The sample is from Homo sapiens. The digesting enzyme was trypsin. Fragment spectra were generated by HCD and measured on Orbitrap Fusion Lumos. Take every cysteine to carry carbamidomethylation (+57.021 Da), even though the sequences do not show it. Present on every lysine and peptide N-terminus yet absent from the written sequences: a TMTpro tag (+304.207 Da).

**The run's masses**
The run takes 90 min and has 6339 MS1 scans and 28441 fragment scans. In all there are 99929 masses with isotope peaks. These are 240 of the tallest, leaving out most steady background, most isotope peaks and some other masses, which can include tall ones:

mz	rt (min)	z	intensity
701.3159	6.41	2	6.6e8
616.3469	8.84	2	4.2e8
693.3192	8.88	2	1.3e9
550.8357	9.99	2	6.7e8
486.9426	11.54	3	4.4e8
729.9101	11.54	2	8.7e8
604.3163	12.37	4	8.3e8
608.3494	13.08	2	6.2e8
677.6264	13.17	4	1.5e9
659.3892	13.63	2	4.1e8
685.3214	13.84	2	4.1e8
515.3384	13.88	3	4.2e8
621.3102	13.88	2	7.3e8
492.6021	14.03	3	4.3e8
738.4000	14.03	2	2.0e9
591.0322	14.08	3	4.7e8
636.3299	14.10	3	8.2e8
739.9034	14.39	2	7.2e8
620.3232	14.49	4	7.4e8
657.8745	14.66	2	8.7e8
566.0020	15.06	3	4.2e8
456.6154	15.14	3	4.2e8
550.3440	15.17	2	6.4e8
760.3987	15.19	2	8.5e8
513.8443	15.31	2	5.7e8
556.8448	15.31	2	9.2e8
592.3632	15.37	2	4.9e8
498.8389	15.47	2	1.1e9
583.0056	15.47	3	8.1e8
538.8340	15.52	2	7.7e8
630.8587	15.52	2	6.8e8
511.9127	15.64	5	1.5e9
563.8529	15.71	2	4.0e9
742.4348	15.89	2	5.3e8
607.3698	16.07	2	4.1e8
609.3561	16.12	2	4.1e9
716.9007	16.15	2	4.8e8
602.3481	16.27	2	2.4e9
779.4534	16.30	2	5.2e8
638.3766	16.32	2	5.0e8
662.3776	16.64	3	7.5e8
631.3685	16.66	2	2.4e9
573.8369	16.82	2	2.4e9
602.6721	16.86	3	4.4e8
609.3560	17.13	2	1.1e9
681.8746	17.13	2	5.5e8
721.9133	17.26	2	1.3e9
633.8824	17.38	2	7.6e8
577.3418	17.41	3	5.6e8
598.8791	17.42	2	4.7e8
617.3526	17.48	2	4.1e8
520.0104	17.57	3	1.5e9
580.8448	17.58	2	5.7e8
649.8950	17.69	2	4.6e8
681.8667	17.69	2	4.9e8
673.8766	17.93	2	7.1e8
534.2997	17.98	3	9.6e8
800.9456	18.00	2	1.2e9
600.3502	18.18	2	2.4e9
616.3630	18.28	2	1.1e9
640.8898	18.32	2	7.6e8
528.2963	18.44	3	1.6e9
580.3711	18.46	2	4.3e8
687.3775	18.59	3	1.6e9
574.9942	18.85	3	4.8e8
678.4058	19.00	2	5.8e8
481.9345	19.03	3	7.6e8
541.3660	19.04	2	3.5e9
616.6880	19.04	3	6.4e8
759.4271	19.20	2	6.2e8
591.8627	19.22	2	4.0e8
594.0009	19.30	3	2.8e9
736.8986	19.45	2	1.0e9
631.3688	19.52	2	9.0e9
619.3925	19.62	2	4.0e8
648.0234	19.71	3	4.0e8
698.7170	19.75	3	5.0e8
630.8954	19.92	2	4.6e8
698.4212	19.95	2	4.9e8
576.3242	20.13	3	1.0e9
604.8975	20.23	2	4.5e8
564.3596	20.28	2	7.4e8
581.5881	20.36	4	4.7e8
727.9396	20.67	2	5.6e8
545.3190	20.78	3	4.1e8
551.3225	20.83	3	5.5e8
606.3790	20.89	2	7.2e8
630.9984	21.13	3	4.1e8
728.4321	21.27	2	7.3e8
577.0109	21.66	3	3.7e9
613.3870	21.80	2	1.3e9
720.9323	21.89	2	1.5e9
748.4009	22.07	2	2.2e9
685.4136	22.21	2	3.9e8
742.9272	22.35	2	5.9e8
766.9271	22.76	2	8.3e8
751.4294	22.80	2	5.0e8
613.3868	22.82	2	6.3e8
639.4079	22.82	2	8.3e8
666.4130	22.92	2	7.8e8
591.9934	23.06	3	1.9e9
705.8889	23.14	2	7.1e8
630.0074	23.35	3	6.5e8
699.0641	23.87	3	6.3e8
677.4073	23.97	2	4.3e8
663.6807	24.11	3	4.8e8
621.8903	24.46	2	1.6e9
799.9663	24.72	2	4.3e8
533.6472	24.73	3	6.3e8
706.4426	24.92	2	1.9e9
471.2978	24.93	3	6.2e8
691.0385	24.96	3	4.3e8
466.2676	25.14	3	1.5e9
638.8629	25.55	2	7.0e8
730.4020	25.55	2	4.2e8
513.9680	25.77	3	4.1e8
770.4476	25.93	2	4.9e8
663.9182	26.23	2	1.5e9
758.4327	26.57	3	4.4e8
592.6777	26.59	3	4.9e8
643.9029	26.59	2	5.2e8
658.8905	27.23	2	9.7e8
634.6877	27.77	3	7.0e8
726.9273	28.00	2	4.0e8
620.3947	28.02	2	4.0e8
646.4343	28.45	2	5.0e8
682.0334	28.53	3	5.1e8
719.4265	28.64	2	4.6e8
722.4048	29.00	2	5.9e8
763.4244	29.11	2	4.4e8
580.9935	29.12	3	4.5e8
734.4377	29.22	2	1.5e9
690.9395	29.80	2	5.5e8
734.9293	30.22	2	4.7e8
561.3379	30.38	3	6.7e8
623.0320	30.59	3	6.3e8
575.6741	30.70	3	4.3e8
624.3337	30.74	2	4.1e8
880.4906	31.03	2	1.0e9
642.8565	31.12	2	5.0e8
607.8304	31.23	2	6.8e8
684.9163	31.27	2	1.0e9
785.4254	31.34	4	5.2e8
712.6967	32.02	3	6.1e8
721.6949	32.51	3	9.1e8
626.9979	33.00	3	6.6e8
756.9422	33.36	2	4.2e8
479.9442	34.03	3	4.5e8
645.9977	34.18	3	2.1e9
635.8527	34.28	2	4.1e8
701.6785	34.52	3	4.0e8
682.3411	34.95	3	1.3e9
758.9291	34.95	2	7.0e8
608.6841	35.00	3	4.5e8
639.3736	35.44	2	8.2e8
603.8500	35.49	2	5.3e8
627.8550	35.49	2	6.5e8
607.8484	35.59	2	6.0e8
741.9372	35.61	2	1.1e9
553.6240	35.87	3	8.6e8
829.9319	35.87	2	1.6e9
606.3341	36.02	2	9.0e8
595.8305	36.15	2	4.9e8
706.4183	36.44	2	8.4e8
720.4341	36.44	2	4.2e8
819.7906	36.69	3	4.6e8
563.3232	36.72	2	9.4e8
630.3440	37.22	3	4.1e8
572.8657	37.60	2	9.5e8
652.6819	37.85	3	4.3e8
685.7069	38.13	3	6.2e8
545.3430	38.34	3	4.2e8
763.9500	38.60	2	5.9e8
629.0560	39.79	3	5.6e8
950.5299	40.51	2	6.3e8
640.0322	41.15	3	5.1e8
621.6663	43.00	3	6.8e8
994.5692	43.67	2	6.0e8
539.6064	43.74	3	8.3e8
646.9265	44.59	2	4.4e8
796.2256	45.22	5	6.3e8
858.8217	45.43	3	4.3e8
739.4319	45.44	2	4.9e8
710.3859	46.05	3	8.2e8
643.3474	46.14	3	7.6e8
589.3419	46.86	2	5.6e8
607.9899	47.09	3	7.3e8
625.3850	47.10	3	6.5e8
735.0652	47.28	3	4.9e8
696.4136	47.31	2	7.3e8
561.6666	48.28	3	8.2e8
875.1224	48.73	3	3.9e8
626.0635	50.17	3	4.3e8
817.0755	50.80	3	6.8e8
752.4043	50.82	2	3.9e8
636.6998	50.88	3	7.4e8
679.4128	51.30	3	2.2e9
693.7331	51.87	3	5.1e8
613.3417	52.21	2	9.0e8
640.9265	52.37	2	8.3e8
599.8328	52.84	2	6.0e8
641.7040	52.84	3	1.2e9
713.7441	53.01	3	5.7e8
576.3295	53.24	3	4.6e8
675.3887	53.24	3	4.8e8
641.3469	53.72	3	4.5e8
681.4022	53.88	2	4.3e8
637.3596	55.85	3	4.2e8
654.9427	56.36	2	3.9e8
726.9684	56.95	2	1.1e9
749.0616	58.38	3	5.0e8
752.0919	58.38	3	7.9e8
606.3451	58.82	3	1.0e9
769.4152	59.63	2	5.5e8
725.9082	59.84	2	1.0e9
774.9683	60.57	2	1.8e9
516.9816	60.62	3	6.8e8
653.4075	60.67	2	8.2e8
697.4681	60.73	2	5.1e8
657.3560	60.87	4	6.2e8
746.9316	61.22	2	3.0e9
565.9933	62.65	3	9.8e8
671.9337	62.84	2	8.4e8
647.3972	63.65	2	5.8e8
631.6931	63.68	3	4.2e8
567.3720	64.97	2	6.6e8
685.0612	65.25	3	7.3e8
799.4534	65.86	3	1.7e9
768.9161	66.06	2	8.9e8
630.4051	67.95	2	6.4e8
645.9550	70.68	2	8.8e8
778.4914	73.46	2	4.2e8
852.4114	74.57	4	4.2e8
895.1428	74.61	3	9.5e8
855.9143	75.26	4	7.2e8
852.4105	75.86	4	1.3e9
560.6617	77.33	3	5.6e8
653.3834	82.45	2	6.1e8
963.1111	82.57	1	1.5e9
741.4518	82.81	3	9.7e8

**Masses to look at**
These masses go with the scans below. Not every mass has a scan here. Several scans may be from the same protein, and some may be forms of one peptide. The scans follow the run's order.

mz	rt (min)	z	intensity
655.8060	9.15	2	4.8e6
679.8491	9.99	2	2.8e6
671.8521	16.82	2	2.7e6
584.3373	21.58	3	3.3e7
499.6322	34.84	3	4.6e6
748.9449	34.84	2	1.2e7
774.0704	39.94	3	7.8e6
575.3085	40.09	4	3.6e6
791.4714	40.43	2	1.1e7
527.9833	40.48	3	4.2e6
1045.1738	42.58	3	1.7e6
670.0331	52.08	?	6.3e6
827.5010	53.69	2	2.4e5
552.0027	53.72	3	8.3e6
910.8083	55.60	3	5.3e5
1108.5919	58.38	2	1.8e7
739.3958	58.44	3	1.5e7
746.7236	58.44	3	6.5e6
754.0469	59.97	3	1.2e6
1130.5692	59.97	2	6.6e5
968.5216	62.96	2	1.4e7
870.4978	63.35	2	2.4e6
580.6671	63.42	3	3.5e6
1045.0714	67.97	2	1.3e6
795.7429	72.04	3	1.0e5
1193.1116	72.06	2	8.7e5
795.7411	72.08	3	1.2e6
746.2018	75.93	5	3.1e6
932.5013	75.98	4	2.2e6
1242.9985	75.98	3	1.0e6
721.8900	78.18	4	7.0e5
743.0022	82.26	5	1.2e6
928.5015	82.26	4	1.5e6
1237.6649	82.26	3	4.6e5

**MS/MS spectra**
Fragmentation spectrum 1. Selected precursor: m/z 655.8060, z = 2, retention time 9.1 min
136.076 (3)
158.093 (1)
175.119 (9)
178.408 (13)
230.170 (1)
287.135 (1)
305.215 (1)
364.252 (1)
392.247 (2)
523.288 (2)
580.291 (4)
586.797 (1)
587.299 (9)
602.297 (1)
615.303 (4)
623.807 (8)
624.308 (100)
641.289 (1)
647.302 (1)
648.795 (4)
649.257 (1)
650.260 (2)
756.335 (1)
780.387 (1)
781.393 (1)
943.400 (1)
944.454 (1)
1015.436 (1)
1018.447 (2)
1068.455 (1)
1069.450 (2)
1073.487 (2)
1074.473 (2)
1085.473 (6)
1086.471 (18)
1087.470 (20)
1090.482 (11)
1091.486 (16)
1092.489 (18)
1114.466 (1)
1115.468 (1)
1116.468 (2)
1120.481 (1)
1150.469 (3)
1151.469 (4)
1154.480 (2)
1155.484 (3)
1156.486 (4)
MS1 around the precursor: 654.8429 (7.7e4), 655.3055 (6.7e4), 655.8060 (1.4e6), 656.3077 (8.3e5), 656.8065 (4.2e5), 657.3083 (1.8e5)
Fragment annotation:
136.076	immonium Y
158.093	y1-NH3
175.119	y1
287.135	y2-NH3
305.215	intact tag
364.252	a1
392.247	b1
523.288	b2
623.807	parent-CH4SO++
641.289	y5
647.302	parent-NH3++
780.387	b5-CH4SO
Best candidate: SMM(ox)SSYER 85%; something unlisted 15%
Protein: Protein SON (SON, P18583)

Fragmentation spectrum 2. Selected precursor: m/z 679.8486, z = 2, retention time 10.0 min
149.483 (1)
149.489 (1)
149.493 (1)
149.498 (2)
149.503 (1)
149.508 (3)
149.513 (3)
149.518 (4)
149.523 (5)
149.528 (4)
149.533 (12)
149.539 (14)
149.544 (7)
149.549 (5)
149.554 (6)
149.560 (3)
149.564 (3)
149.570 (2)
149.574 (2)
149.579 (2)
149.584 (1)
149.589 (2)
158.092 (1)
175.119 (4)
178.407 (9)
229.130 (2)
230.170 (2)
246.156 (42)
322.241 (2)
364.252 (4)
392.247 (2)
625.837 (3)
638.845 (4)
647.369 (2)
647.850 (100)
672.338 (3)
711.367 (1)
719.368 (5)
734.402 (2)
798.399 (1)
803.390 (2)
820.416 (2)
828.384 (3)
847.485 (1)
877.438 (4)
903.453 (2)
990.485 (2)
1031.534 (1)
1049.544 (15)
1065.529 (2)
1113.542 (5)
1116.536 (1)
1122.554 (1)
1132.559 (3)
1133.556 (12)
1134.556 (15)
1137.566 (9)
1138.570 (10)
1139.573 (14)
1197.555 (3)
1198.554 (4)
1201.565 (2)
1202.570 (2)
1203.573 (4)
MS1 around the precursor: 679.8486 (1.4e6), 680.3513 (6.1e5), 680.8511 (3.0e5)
Fragment annotation:
158.092	y1-NH3
175.119	y1
229.130	y2-NH3
246.156	y2
364.252	a1
392.247	b1
647.369	b4-CH4SO
647.850	parent-CH4SO++
711.367	b4
719.368	y7
734.402	b5-CH4SO
798.399	b5
803.390	y8-NH3
820.416	y8
847.485	b6-CH4SO
903.453	y9-CH4SO
1049.544	b8-CH4SO
1113.542	b8
Best candidate: SM(ox)TASLSDAR 99%
Protein: Protein transport protein Sec24A (SEC24A, O95486)

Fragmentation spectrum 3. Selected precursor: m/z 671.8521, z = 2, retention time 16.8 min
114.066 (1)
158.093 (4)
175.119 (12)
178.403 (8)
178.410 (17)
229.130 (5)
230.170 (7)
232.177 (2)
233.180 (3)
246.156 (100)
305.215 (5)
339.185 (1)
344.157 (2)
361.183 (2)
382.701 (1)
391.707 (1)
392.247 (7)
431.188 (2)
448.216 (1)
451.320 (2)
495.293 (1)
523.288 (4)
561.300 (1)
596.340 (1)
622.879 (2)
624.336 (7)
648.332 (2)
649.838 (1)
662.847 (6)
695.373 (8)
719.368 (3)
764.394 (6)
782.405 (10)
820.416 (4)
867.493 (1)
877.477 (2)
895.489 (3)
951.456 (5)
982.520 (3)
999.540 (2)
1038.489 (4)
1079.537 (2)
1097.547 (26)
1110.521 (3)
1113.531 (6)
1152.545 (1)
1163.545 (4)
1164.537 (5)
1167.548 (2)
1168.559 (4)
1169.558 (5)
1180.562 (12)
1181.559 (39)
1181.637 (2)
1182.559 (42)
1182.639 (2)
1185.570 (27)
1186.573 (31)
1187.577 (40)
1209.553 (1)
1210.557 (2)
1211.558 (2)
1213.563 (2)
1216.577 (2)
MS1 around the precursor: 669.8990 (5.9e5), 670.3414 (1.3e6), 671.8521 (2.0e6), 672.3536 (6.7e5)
Against scan 2, the neutral mass is about 15.99 Da lighter. Recurring here: scan 2's b1, y1, y2, y7 and y8. Shifted by that mass: scan 2's b4 to 695.373, b5 to 782.405, b8 to 1097.547.
Fragment annotation:
158.093	y1-NH3
175.119	y1
229.130	y2-NH3
246.156	y2
305.215	intact tag
344.157	y3-NH3
361.183	y3
392.247	b1
431.188	y4-NH3
448.216	y4
495.293	a2
523.288	b2
561.300	y5
596.340	a3
624.336	b3
648.332	y6
662.847	parent-H2O++
695.373	b4
719.368	y7
764.394	b5-H2O
782.405	b5
820.416	y8
867.493	a6
877.477	b6-H2O
895.489	b6
951.456	y9
982.520	b7
1079.537	b8-H2O
1097.547	b8
Best candidate: SMTASLSDAR 99%
Protein: Protein transport protein Sec24A (SEC24A, O95486)

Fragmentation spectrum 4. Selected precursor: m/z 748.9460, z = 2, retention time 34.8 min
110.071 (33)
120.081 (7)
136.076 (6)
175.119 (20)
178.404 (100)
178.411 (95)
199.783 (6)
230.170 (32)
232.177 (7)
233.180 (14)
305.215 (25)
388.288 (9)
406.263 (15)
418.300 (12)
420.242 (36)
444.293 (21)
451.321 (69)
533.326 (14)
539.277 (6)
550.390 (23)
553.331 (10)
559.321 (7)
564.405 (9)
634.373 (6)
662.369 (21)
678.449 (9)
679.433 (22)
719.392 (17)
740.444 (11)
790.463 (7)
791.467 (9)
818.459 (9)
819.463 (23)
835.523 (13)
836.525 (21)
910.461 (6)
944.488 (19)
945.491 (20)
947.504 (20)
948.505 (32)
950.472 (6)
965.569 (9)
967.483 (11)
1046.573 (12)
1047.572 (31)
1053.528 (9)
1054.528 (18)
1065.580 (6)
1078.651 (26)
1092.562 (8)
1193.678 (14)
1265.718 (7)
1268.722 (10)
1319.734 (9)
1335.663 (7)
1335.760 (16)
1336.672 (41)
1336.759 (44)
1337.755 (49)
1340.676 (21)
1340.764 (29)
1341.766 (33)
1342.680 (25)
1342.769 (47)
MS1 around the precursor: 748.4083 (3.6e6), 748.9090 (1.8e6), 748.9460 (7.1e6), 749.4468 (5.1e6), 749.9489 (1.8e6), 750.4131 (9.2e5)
Fragment annotation:
305.215	intact tag
420.242	b1
451.321	y1
533.326	b2
550.390	y2
634.373	a3
662.369	b3
679.433	y3
719.392	b4
790.463	a5
818.459	b5
835.523	y5
947.504	b6
1046.573	b7
Best candidate: DLEGVEVK 99%
Protein: Histone-lysine N-methyltransferase 2C (KMT2C, Q8NEZ4)

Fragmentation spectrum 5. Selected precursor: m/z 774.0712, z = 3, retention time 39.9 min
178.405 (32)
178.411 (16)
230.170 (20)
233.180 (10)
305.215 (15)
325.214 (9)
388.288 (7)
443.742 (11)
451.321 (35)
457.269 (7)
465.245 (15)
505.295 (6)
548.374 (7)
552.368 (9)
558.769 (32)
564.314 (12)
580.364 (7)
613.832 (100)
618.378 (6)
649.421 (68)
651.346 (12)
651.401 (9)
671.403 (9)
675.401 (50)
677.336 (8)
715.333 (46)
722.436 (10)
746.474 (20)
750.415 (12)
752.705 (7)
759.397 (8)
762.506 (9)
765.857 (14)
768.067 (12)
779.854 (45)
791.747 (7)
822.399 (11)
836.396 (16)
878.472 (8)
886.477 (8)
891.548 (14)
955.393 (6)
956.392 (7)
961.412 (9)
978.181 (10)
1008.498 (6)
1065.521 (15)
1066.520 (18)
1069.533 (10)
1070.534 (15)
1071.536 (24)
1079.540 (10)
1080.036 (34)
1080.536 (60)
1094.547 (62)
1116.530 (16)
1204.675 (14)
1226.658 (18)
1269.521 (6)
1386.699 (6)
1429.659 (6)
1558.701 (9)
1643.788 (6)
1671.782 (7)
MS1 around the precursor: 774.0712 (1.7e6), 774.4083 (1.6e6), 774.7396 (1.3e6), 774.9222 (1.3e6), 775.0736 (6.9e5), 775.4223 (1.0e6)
Fragment annotation:
305.215	intact tag
325.214	y3++
451.321	y1
465.245	b1
552.368	y2
564.314	b2
613.832	y8++
649.421	y3
651.346	b3
750.415	b4
762.506	y4
768.067	parent-H2O+++
878.472	b5
891.548	y5
1094.547	b7
1226.658	y8
1429.659	b10
1558.701	b11
1643.788	a12
1671.782	b12
Best candidate: CVSVQTDPTDEIPTK plus a sodium ion in place of a proton (+21.982 Da), site not determined 90%
Protein: Protein SON (SON, P18583)

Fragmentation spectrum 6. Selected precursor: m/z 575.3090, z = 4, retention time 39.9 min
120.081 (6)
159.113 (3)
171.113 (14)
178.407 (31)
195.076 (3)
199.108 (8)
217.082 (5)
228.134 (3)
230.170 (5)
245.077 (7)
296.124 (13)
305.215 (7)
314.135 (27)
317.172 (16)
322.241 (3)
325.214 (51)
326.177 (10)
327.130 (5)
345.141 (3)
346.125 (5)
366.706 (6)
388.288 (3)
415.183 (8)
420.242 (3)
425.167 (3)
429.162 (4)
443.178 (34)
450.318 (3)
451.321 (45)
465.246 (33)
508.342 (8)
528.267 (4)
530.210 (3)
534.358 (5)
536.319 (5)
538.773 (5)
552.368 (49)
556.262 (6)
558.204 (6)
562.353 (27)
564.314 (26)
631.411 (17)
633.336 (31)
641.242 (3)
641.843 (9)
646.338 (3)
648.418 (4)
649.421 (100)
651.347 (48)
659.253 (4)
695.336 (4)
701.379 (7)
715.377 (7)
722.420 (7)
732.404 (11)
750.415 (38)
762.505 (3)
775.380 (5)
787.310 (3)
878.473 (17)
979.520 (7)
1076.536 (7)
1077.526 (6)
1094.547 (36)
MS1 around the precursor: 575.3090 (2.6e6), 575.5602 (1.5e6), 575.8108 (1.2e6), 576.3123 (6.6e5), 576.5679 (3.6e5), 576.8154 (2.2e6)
Against scan 5, this peptide measures about 21.98 Da lighter. The peaks in common include scan 5's b4, b5, b7, y1, y2, y3, y3++ and y4.
Fragment annotation:
171.113	internal PT-CO
199.108	internal PT
217.082	internal TD
228.134	internal VQ
245.077	internal DE
296.124	internal TDP-H2O
305.215	intact tag
314.135	internal TDP
325.214	y3++
327.130	internal QTD-H2O
345.141	internal QTD
346.125	internal TDE
415.183	internal TDPT
429.162	internal DPTD
443.178	internal PTDE
451.321	y1
465.246	b1
534.358	y2-H2O
536.319	a2
552.368	y2
556.262	internal PTDEI
564.314	b2
631.411	y3-H2O
633.336	b3-H2O
649.421	y3
651.347	b3
722.420	a4
732.404	b4-H2O
750.415	b4
762.505	y4
878.473	b5
979.520	b6
1076.536	b7-H2O
1077.526	b7-NH3
1094.547	b7
Best candidate: CVSVQTDPTDEIPTK 99%
Protein: Protein SON (SON, P18583)

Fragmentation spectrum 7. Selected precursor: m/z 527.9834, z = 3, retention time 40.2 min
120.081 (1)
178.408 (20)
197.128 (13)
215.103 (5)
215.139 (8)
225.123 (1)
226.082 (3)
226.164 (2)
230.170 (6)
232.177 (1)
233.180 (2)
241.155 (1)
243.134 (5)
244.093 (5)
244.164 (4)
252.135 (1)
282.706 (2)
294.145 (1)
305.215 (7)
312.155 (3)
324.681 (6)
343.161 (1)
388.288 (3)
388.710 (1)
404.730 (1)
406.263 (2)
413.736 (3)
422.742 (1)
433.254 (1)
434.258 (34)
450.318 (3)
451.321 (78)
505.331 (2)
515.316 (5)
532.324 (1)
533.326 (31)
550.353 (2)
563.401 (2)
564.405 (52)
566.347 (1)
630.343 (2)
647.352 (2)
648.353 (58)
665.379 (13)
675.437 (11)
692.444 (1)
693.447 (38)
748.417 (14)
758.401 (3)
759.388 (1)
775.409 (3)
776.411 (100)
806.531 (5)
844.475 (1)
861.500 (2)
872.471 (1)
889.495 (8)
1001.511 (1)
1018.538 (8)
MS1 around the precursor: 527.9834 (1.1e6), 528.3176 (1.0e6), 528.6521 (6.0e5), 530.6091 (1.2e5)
Fragment annotation:
215.103	internal VD
215.139	internal IE-CO
225.123	internal IE-H2O
226.164	y1++
243.134	internal IE
244.093	internal DQ
282.706	y2++
305.215	intact tag
343.161	internal VDQ
406.263	a1
434.258	b1
451.321	y1
505.331	a2
515.316	b2-H2O
533.326	b2
564.405	y2
630.343	b3-H2O
648.353	b3
675.437	y3-H2O
693.447	y3
748.417	a4
758.401	b4-H2O
759.388	b4-NH3
776.411	b4
806.531	y4
861.500	a5
872.471	b5-NH3
889.495	b5
1001.511	b6-NH3
1018.538	b6
Best candidate: EVDQIELK 99%
Protein: Exocyst complex component 1 (EXOC1, Q9NV70)

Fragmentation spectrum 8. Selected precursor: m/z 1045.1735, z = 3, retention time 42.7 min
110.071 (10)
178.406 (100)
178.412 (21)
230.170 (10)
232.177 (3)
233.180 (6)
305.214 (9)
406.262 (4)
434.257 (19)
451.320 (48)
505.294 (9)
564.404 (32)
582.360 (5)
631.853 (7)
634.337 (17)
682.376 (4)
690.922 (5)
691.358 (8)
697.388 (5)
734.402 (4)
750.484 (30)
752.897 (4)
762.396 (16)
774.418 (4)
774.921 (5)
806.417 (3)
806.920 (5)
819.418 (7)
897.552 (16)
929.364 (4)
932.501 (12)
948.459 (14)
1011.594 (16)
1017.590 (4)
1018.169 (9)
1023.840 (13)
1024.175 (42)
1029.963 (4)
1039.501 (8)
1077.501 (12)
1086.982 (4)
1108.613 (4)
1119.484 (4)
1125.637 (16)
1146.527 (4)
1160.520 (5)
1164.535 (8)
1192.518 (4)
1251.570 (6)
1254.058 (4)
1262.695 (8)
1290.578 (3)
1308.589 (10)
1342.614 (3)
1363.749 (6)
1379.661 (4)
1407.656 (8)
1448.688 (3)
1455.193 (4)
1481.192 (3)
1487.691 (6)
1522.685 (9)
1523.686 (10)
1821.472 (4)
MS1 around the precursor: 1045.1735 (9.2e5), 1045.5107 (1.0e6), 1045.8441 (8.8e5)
Fragment annotation:
110.071	immonium H
305.214	intact tag
406.262	a1
434.257	b1
451.320	y1
505.294	b2
564.404	y2
631.853	y7++
634.337	b3
682.376	y8++
691.358	b4
734.402	a5
750.484	y3
762.396	b5
774.418	y10-CH4SO++
774.921	y10-CH4SO++ iso1
806.417	y10++
806.920	y10++ iso1
819.418	b6
897.552	y4
948.459	b7
1011.594	y5
1023.840	parent-CH4SO+++
1024.175	parent-CH4SO+++ iso1
1039.501	parent-NH3+++
1077.501	b8
1108.613	y6-NH3
1125.637	y6
1146.527	b9-H2O
1164.535	b9
1192.518	b20++
1251.570	b10
1262.695	y7
1290.578	b11-H2O
1308.589	b11
1363.749	y8
1379.661	a12
1407.656	b12
1522.685	b13
1523.686	b13 iso1
Best candidate: EAEGAGEESSGVDTM(ox)THNNFWLK 99%
Protein: Sorting nexin-4 (SNX4, O95219)

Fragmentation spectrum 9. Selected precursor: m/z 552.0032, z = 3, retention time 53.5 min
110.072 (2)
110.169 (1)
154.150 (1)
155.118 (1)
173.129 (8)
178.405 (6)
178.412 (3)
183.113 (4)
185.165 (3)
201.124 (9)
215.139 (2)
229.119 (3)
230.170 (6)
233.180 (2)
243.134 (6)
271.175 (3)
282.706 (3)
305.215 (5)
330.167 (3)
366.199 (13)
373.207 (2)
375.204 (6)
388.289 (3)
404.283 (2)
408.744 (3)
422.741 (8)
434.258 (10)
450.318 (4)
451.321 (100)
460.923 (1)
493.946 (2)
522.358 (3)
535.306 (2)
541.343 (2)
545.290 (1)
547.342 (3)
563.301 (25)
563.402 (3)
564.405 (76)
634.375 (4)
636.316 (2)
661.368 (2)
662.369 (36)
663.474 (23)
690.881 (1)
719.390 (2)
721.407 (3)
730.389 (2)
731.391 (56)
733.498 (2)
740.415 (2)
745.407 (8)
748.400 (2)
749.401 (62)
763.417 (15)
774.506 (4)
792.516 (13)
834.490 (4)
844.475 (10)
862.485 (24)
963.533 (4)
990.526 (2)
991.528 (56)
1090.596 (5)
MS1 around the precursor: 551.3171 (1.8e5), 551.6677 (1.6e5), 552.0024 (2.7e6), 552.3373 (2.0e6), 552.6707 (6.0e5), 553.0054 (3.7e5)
Fragment annotation:
173.129	internal SI-CO
183.113	internal SI-H2O
201.124	internal SI
215.139	internal IE-CO
229.119	internal EV
243.134	internal IE
282.706	y2++
305.215	intact tag
330.167	internal SIE
434.258	b1
451.321	y1
535.306	a2
545.290	b2-H2O
563.301	b2
564.405	y2
634.375	a3
662.369	b3
663.474	y3
721.407	a4
731.391	b4-H2O
749.401	b4
774.506	y4-H2O
792.516	y4
834.490	a5
844.475	b5-H2O
862.485	b5
963.533	a6
991.528	b6
1090.596	b7
Best candidate: EEVSIEVLK 99%
Protein: Nuclear pore complex protein Nup107 (NUP107, P57740)

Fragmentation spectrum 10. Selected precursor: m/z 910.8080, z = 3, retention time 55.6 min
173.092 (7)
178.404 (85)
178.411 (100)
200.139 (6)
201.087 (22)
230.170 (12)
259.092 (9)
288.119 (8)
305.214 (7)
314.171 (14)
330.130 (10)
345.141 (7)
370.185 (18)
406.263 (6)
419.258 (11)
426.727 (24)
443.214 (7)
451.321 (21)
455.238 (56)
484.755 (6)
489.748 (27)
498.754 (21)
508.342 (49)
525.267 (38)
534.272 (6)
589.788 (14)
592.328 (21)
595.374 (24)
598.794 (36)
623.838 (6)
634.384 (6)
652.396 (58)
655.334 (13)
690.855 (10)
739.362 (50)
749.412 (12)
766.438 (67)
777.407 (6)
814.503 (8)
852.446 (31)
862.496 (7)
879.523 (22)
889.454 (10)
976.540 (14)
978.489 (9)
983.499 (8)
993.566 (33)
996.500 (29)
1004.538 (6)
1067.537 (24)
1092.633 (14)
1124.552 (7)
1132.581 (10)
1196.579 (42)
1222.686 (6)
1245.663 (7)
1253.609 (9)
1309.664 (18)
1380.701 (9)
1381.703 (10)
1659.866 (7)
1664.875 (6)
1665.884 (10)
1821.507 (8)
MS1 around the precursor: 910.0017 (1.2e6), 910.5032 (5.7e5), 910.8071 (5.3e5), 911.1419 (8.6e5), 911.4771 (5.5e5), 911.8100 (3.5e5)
Fragment annotation: no ion series assigned
Best candidate: no peptide assigned

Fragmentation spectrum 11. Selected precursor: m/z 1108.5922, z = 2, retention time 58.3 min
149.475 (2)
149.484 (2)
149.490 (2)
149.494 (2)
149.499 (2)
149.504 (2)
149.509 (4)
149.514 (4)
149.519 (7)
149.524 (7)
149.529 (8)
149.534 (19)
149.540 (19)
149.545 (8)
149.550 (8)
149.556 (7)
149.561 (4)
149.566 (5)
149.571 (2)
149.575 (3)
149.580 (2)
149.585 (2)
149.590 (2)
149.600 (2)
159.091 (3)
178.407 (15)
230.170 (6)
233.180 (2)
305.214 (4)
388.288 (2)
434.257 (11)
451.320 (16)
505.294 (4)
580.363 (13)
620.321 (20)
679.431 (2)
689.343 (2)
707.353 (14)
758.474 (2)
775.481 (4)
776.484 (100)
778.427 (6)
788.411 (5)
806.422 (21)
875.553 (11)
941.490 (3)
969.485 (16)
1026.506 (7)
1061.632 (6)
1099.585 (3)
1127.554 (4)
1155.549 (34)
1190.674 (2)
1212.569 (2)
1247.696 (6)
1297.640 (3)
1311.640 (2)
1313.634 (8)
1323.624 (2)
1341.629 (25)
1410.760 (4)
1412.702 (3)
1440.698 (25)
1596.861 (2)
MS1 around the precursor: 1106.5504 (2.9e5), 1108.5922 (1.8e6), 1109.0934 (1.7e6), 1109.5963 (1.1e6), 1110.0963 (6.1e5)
Fragment annotation:
159.091	immonium W
305.214	intact tag
434.257	b1
451.320	y1
505.294	b2
580.363	y2
620.321	b3
679.431	y3
689.343	b4-H2O
707.353	b4
758.474	y4-H2O
776.484	y4
778.427	a5
788.411	b5-H2O
806.422	b5
875.553	y5
941.490	a6
969.485	b6
1026.506	b7
1061.632	y6
1099.585	parent-H2O++
1127.554	a8
1155.549	b8
1190.674	y7
1247.696	y8
1313.634	a9
1323.624	b9-H2O
1341.629	b9
1410.760	y9
1412.702	a10
1440.698	b10
1596.861	y11
Best candidate: EADSVYGEWVPVEK 99%
Protein: Protein SON (SON, P18583)

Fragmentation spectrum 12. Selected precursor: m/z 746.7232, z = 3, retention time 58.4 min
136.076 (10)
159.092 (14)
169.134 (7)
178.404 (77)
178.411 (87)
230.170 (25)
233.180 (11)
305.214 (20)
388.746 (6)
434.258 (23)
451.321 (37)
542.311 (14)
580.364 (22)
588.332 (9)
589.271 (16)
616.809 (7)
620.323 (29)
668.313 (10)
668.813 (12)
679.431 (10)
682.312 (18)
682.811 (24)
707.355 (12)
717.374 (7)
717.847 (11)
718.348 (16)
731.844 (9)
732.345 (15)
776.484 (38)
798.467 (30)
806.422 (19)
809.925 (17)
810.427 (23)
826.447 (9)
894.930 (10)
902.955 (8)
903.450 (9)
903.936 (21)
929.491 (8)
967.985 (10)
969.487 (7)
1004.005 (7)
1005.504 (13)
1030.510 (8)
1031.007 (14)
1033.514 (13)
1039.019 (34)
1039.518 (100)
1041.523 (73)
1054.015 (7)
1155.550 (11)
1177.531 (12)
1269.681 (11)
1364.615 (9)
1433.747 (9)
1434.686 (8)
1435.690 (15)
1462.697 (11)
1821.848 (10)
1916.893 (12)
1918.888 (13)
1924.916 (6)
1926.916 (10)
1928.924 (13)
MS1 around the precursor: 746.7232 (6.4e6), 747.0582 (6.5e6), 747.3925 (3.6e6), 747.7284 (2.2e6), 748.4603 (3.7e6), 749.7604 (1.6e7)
Compared with scan 11, the neutral mass is about 21.98 Da heavier. Shared peaks include scan 11's b3, b4, b5, b6, y1, y2, y3 and y4. Shifted by that mass: that scan's b8 to 1177.531, y8 to 1269.681.
Fragment annotation:
136.076	immonium Y
159.092	immonium W
305.214	intact tag
388.746	y4++
434.258	b1
451.321	y1
580.364	y2
620.323	b3
679.431	y3
707.355	b4
776.484	y4
806.422	b5
809.925	y11++
810.427	y11++ iso1
902.955	y13++
903.450	y13++ iso1
969.487	b6
1177.531	b8
1269.681	y8
Best candidate: EADSVYGEWVPVEK and a sodium ion in place of a proton (+21.982 Da), position not fixed by the fragments 90%
Protein: Protein SON (SON, P18583)

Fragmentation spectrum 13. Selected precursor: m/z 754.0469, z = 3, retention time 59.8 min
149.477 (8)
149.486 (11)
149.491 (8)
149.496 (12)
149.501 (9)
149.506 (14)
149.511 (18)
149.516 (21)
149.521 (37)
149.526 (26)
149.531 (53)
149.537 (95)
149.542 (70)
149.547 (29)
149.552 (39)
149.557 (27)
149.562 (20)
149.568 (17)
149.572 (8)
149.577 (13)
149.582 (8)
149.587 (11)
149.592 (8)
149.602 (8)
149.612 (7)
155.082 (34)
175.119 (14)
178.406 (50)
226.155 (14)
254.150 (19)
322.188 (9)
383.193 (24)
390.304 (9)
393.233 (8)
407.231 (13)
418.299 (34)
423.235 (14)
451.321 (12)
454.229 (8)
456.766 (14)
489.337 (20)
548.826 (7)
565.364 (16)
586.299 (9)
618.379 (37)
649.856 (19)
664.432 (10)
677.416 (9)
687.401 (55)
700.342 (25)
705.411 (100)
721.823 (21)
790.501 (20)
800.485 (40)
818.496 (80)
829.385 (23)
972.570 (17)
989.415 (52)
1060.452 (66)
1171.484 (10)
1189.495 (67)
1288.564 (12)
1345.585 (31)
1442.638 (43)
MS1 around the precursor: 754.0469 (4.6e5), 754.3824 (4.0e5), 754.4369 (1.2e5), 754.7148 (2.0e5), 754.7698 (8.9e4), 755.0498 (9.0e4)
Fragment annotation:
155.082	internal PG
175.119	y1
254.150	internal PGV
322.188	y2
383.193	internal PGVE
390.304	a1
418.299	b1
423.235	y3
454.229	internal PGVEA
489.337	b2
586.299	y4
618.379	b3
677.416	a4
687.401	b4-H2O
700.342	y5
705.411	b4
721.823	y12++
790.501	a5
800.485	b5-H2O
818.496	b5
829.385	y6
972.570	b7
989.415	y7
1060.452	y8
1171.484	y9-H2O
1189.495	y9
1288.564	y10
1345.585	y11
1442.638	y12
Best candidate: IAESLPGVEACENYTFR 99%
Protein: Histone-lysine N-methyltransferase 2C (KMT2C, Q8NEZ4)

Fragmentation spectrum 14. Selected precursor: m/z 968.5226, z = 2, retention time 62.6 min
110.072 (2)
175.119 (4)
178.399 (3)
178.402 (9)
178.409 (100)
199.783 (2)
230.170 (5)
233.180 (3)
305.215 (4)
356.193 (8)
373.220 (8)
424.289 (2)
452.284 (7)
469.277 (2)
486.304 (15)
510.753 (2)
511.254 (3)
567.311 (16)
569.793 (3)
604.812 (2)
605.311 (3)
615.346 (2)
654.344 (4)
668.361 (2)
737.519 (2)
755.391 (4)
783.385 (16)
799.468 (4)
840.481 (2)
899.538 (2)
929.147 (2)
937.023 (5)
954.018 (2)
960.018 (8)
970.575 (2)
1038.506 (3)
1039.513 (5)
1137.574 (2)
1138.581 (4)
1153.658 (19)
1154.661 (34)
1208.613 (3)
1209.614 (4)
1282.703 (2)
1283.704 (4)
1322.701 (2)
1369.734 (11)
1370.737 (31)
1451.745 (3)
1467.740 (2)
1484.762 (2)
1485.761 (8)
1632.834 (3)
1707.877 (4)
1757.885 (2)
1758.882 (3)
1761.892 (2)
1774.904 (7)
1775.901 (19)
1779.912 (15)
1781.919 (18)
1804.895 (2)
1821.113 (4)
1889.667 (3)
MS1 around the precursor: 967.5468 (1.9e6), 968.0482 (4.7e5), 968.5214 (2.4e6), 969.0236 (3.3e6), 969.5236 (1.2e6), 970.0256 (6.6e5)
Fragment annotation:
175.119	y1
305.215	intact tag
356.193	y3-NH3
373.220	y3
424.289	a1
452.284	b1
469.277	y4-NH3
486.304	y4
567.311	b2
615.346	y5
654.344	b3
755.391	a4
783.385	b4
799.468	y7
960.018	parent-NH3++
1038.506	b7
1137.574	b8
1153.658	y11
1208.613	b9
1209.614	b9 iso1
1282.703	y12
1369.734	y13
1467.740	y14-NH3
1484.762	y14
Best candidate: FDSEPSAVALELPTR 99%
Protein: Protein SON (SON, P18583)

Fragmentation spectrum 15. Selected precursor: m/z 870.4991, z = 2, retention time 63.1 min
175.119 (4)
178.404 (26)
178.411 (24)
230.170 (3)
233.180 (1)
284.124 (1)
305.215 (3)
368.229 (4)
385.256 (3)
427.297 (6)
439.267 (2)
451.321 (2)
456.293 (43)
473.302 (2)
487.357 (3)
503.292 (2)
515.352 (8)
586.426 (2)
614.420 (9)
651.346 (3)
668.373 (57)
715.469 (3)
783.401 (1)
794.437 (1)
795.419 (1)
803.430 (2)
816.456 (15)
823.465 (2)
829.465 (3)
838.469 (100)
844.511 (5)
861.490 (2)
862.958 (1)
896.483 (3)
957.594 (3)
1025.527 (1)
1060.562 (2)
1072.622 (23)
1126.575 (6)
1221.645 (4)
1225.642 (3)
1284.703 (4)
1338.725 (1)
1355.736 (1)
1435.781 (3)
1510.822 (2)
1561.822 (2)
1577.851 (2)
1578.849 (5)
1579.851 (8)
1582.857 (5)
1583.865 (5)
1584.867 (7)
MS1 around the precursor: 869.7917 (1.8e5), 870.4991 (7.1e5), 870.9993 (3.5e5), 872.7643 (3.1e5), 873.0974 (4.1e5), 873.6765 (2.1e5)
Fragment annotation:
175.119	y1
284.124	internal PDA
305.215	intact tag
368.229	y3-NH3
385.256	y3
439.267	y4-NH3
456.293	y4
487.357	a2
515.352	b2
586.426	a3
614.420	b3
651.346	y6-NH3
668.373	y6
715.469	b4
783.401	y7
844.511	b5
861.490	parent-H2O++
896.483	y8
957.594	b6
1025.527	y9
1072.622	b7
1126.575	y10
1225.642	y11
1284.703	b9
1338.725	y12
1355.736	b10
Best candidate: PLVTELDPDAPIR 99%
Protein: Nuclear pore complex protein Nup107 (NUP107, P57740)

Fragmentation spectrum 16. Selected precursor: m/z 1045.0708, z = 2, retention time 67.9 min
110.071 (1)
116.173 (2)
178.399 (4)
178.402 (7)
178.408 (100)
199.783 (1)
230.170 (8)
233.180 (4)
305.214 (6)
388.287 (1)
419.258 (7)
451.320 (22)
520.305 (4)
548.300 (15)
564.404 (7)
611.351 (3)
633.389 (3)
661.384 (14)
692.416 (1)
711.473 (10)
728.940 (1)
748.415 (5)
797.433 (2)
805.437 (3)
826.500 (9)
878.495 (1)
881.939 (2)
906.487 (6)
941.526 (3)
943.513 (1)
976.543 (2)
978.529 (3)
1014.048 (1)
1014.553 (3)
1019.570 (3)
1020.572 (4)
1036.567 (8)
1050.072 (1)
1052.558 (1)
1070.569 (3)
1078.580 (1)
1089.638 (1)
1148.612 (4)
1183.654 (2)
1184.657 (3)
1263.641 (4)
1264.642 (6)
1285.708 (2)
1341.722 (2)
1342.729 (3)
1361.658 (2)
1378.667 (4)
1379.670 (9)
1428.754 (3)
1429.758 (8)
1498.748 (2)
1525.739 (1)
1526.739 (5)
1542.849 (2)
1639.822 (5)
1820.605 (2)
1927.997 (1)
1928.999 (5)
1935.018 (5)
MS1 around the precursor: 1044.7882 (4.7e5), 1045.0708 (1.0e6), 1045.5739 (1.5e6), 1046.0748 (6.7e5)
Fragment annotation:
305.214	intact tag
419.258	b1
451.320	y1
520.305	a2
548.300	b2
564.404	y2
633.389	a3
661.384	b3
711.473	y3
748.415	b4
805.437	b5
826.500	y4
878.495	a6
906.487	b6
941.526	y5
1019.570	b7
1020.572	b7 iso1
1052.558	y6-H2O
1070.569	y6
1148.612	b8
1183.654	y7
1184.657	y7 iso1
1263.641	b9
1341.722	y9
1378.667	b10
1428.754	y10
1525.739	b11
Best candidate: NEISGTLEDDFLK 99%
Protein: Uncharacterized protein NKAPD1 (NKAPD1, Q6ZUT1)

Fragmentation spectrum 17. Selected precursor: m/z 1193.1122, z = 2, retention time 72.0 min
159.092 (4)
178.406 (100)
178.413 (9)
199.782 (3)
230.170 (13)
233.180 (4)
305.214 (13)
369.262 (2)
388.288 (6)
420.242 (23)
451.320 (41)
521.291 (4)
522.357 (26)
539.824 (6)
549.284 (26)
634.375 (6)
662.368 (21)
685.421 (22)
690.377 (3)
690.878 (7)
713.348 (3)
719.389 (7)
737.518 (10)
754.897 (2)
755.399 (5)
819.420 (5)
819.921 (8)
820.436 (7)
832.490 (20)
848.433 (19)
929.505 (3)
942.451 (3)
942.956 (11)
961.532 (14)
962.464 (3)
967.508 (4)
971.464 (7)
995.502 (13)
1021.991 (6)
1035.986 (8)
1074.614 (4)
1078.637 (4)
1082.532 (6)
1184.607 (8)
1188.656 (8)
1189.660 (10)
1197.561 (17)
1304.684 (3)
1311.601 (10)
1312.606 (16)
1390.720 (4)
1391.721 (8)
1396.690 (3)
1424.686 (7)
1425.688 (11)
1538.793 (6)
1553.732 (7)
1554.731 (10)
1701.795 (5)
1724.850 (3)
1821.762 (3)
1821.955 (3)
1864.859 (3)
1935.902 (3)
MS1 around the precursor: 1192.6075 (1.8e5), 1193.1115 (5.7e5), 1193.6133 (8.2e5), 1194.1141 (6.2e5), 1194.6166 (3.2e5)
Fragment annotation:
305.214	intact tag
420.242	b1
451.320	y1
521.291	a2
522.357	y2
549.284	b2
634.375	a3
662.368	b3
685.421	y3
719.389	b4
820.436	a5
832.490	y4
848.433	b5
961.532	y5
967.508	a6
995.502	b6
1074.614	y6
1082.532	b7
1184.607	parent-NH3++
1188.656	y7
1189.660	y7 iso1
1197.561	b8
1311.601	b9
1312.606	b9 iso1
1390.720	y9
1396.690	a10
1424.686	b10
1425.688	b10 iso1
1553.732	b11
1554.731	b11 iso1
Best candidate: DEIGEFSDNIEFYAK 99%
Protein: Nuclear pore complex protein Nup107 (NUP107, P57740)

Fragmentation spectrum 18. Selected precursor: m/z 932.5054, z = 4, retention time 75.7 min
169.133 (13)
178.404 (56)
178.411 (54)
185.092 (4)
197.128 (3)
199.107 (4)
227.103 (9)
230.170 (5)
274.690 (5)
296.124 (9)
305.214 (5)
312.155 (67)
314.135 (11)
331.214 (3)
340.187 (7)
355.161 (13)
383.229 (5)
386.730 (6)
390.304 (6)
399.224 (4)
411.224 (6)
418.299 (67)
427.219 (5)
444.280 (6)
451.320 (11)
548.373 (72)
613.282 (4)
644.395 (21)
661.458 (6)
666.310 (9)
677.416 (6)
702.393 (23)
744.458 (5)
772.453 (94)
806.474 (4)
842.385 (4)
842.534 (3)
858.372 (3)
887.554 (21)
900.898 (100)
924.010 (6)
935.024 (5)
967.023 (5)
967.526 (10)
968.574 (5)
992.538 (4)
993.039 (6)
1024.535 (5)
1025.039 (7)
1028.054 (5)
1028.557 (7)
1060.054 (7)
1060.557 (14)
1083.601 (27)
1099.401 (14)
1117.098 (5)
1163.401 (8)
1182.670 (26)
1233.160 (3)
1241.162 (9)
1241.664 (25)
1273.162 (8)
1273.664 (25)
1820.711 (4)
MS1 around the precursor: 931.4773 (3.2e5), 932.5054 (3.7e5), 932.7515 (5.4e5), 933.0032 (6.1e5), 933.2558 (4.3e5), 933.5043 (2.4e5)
Fragment annotation:
274.690	y2++
296.124	internal PSE-H2O
305.214	intact tag
312.155	internal PVD
314.135	internal PSE
340.187	internal ELP
355.161	internal PEQ
390.304	a1
411.224	internal PVDV
418.299	b1
427.219	internal PSEI
444.280	y5++
451.320	y1
548.373	y2
613.282	internal PSEIAD
644.395	b3
661.458	y3
666.310	internal PEQPVD
744.458	a4
772.453	b4
806.474	y11++
887.554	y5
935.024	y14-CH4SO++
967.023	y14++
967.526	y14++ iso1
968.574	b6
992.538	y15-CH4SO++
993.039	y15-CH4SO++ iso1
1024.535	y15++
1025.039	y15++ iso1
1028.054	y16-CH4SO++
1028.557	y16-CH4SO++ iso1
1060.054	y16++
1060.557	y16++ iso1
1083.601	b7
1182.670	b8
1241.162	y20-CH4SO++
1241.664	y20-CH4SO++ iso1
1273.162	y20++
Best candidate: LPEQPVDVPSEIADSSM(ox)TRPQELPELPK 90%
Protein: Protein SON (SON, P18583)

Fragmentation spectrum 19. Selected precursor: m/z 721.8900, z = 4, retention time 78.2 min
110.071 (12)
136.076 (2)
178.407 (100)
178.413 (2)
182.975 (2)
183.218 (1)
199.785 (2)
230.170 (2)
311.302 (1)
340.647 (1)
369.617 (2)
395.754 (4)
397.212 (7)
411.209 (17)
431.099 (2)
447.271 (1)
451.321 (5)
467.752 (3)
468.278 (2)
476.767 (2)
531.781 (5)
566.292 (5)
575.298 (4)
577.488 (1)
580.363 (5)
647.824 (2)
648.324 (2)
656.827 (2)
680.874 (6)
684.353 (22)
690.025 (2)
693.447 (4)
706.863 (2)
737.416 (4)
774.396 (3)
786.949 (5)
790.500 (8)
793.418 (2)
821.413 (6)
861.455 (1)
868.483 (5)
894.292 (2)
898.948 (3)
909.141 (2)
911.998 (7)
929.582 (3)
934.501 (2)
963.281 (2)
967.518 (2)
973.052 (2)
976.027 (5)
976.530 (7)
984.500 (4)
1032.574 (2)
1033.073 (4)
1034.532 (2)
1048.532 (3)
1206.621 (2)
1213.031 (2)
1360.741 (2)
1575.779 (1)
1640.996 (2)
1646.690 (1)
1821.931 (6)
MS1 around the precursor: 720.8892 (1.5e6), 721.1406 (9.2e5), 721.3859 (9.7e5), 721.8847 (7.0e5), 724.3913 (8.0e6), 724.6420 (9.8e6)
Fragment annotation: no ion series assigned
Best candidate: unassigned

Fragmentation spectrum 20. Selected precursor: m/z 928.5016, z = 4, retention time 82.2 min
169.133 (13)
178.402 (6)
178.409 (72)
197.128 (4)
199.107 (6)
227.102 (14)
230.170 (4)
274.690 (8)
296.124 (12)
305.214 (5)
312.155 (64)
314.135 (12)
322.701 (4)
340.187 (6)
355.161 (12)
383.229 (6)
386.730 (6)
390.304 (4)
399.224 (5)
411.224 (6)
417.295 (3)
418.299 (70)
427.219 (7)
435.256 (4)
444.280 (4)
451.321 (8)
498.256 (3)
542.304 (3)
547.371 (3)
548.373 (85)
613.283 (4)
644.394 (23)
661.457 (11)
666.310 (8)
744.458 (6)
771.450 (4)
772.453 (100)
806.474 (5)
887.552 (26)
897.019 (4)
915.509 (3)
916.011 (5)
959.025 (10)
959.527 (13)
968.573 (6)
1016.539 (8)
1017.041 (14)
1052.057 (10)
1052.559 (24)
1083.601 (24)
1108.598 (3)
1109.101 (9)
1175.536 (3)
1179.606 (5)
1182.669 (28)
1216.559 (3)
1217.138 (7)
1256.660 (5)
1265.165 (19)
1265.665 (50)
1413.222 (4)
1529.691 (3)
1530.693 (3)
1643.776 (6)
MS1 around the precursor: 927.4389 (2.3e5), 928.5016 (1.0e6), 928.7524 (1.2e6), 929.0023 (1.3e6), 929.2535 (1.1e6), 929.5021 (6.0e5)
Against scan 18, the neutral mass is about 16.02 Da lighter. Recurring here: scan 18's b8, y1, y2, y2++, y3, y5, y5++ and y11++. Shifted by that mass, divided by the ion's charge: scan 18's y14++ to 959.025, y15++ to 1016.539, y16++ to 1052.057, y20++ to 1265.165.
Fragment annotation:
169.133	internal PV-CO
197.128	internal PV
199.107	internal PE-CO
227.102	internal PE
274.690	y2++
296.124	internal PSE-H2O
305.214	intact tag
312.155	internal PVD
314.135	internal PSE
340.187	internal ELP
355.161	internal PEQ
390.304	a1
411.224	internal PVDV
418.299	b1
427.219	internal PSEI
444.280	y5++
451.321	y1
498.256	internal PSEIA
548.373	y2
613.283	internal PSEIAD
644.394	b3
661.457	y3
666.310	internal PEQPVD
744.458	a4
772.453	b4
806.474	y11++
887.552	y5
915.509	y13++
916.011	y13++ iso1
959.025	y14++
959.527	y14++ iso1
968.573	b6
1016.539	y15++
1017.041	y15++ iso1
1052.057	y16++
1052.559	y16++ iso1
1083.601	b7
1108.598	y17++
1182.669	b8
1256.660	y20-NH3++
1265.165	y20++
1265.665	y20++ iso1
1413.222	y23-NH3++
Best candidate: LPEQPVDVPSEIADSSMTRPQELPELPK 99%
Protein: Protein SON (SON, P18583)

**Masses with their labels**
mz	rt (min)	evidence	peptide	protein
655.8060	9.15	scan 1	SMM(ox)SSYER	SON
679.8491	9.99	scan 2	SM(ox)TASLSDAR	SEC24A
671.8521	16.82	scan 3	SMTASLSDAR	SEC24A
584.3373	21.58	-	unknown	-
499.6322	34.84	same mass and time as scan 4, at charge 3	DLEGVEVK	KMT2C
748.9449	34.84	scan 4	DLEGVEVK	KMT2C
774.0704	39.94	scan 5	CVSVQTDPTDEIPTK and a sodium ion in place of a proton (+21.982 Da), position not fixed by the fragments	SON
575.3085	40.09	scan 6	CVSVQTDPTDEIPTK	SON
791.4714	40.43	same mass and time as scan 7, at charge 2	EVDQIELK	EXOC1
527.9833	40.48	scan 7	EVDQIELK	EXOC1
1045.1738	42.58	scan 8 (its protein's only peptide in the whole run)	EAEGAGEESSGVDTM(ox)THNNFWLK	SNX4 (rests on one peptide)
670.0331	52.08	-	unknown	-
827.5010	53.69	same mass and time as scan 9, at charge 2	EEVSIEVLK	NUP107
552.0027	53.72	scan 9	EEVSIEVLK	NUP107
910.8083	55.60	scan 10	unknown	-
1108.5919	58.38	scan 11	EADSVYGEWVPVEK	SON
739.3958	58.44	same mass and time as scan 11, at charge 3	EADSVYGEWVPVEK	SON
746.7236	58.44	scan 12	EADSVYGEWVPVEK, carrying a sodium ion in place of a proton (+21.982 Da) at an undetermined site	SON
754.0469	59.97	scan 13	IAESLPGVEACENYTFR	KMT2C
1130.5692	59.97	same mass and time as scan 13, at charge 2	IAESLPGVEACENYTFR	KMT2C
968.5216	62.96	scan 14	FDSEPSAVALELPTR	SON
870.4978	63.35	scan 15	PLVTELDPDAPIR	NUP107
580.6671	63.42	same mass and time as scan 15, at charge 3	PLVTELDPDAPIR	NUP107
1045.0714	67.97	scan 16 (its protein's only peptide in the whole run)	NEISGTLEDDFLK	NKAPD1 (rests on one peptide)
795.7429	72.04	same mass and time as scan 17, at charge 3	DEIGEFSDNIEFYAK	NUP107
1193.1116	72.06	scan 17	DEIGEFSDNIEFYAK	NUP107
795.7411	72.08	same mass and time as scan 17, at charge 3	DEIGEFSDNIEFYAK	NUP107
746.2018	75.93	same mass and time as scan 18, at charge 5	LPEQPVDVPSEIADSSM(ox)TRPQELPELPK	SON
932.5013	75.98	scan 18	LPEQPVDVPSEIADSSM(ox)TRPQELPELPK	SON
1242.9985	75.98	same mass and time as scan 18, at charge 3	LPEQPVDVPSEIADSSM(ox)TRPQELPELPK	SON
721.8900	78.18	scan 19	unknown	-
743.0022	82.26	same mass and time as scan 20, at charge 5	LPEQPVDVPSEIADSSMTRPQELPELPK	SON
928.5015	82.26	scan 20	LPEQPVDVPSEIADSSMTRPQELPELPK	SON
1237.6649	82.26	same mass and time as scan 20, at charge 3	LPEQPVDVPSEIADSSMTRPQELPELPK	SON

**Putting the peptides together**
- Scans 1, 5, 6, 11, 12, 14, 18 and 20: 5 peptides of Protein SON (SON, P18583). These scans cover residues 92-106, 158-172, 339-366, 1008-1015 and 2187-2200 of its 2426 residues.
- Scans 4 and 13: 2 peptides of Histone-lysine N-methyltransferase 2C (KMT2C, Q8NEZ4). These scans cover residues 2703-2710 and 4674-4690 of its 4911 residues.
- Scans 9, 15 and 17: 3 peptides of Nuclear pore complex protein Nup107 (NUP107, P57740). These scans cover residues 279-293, 318-330 and 566-574 of its 925 residues.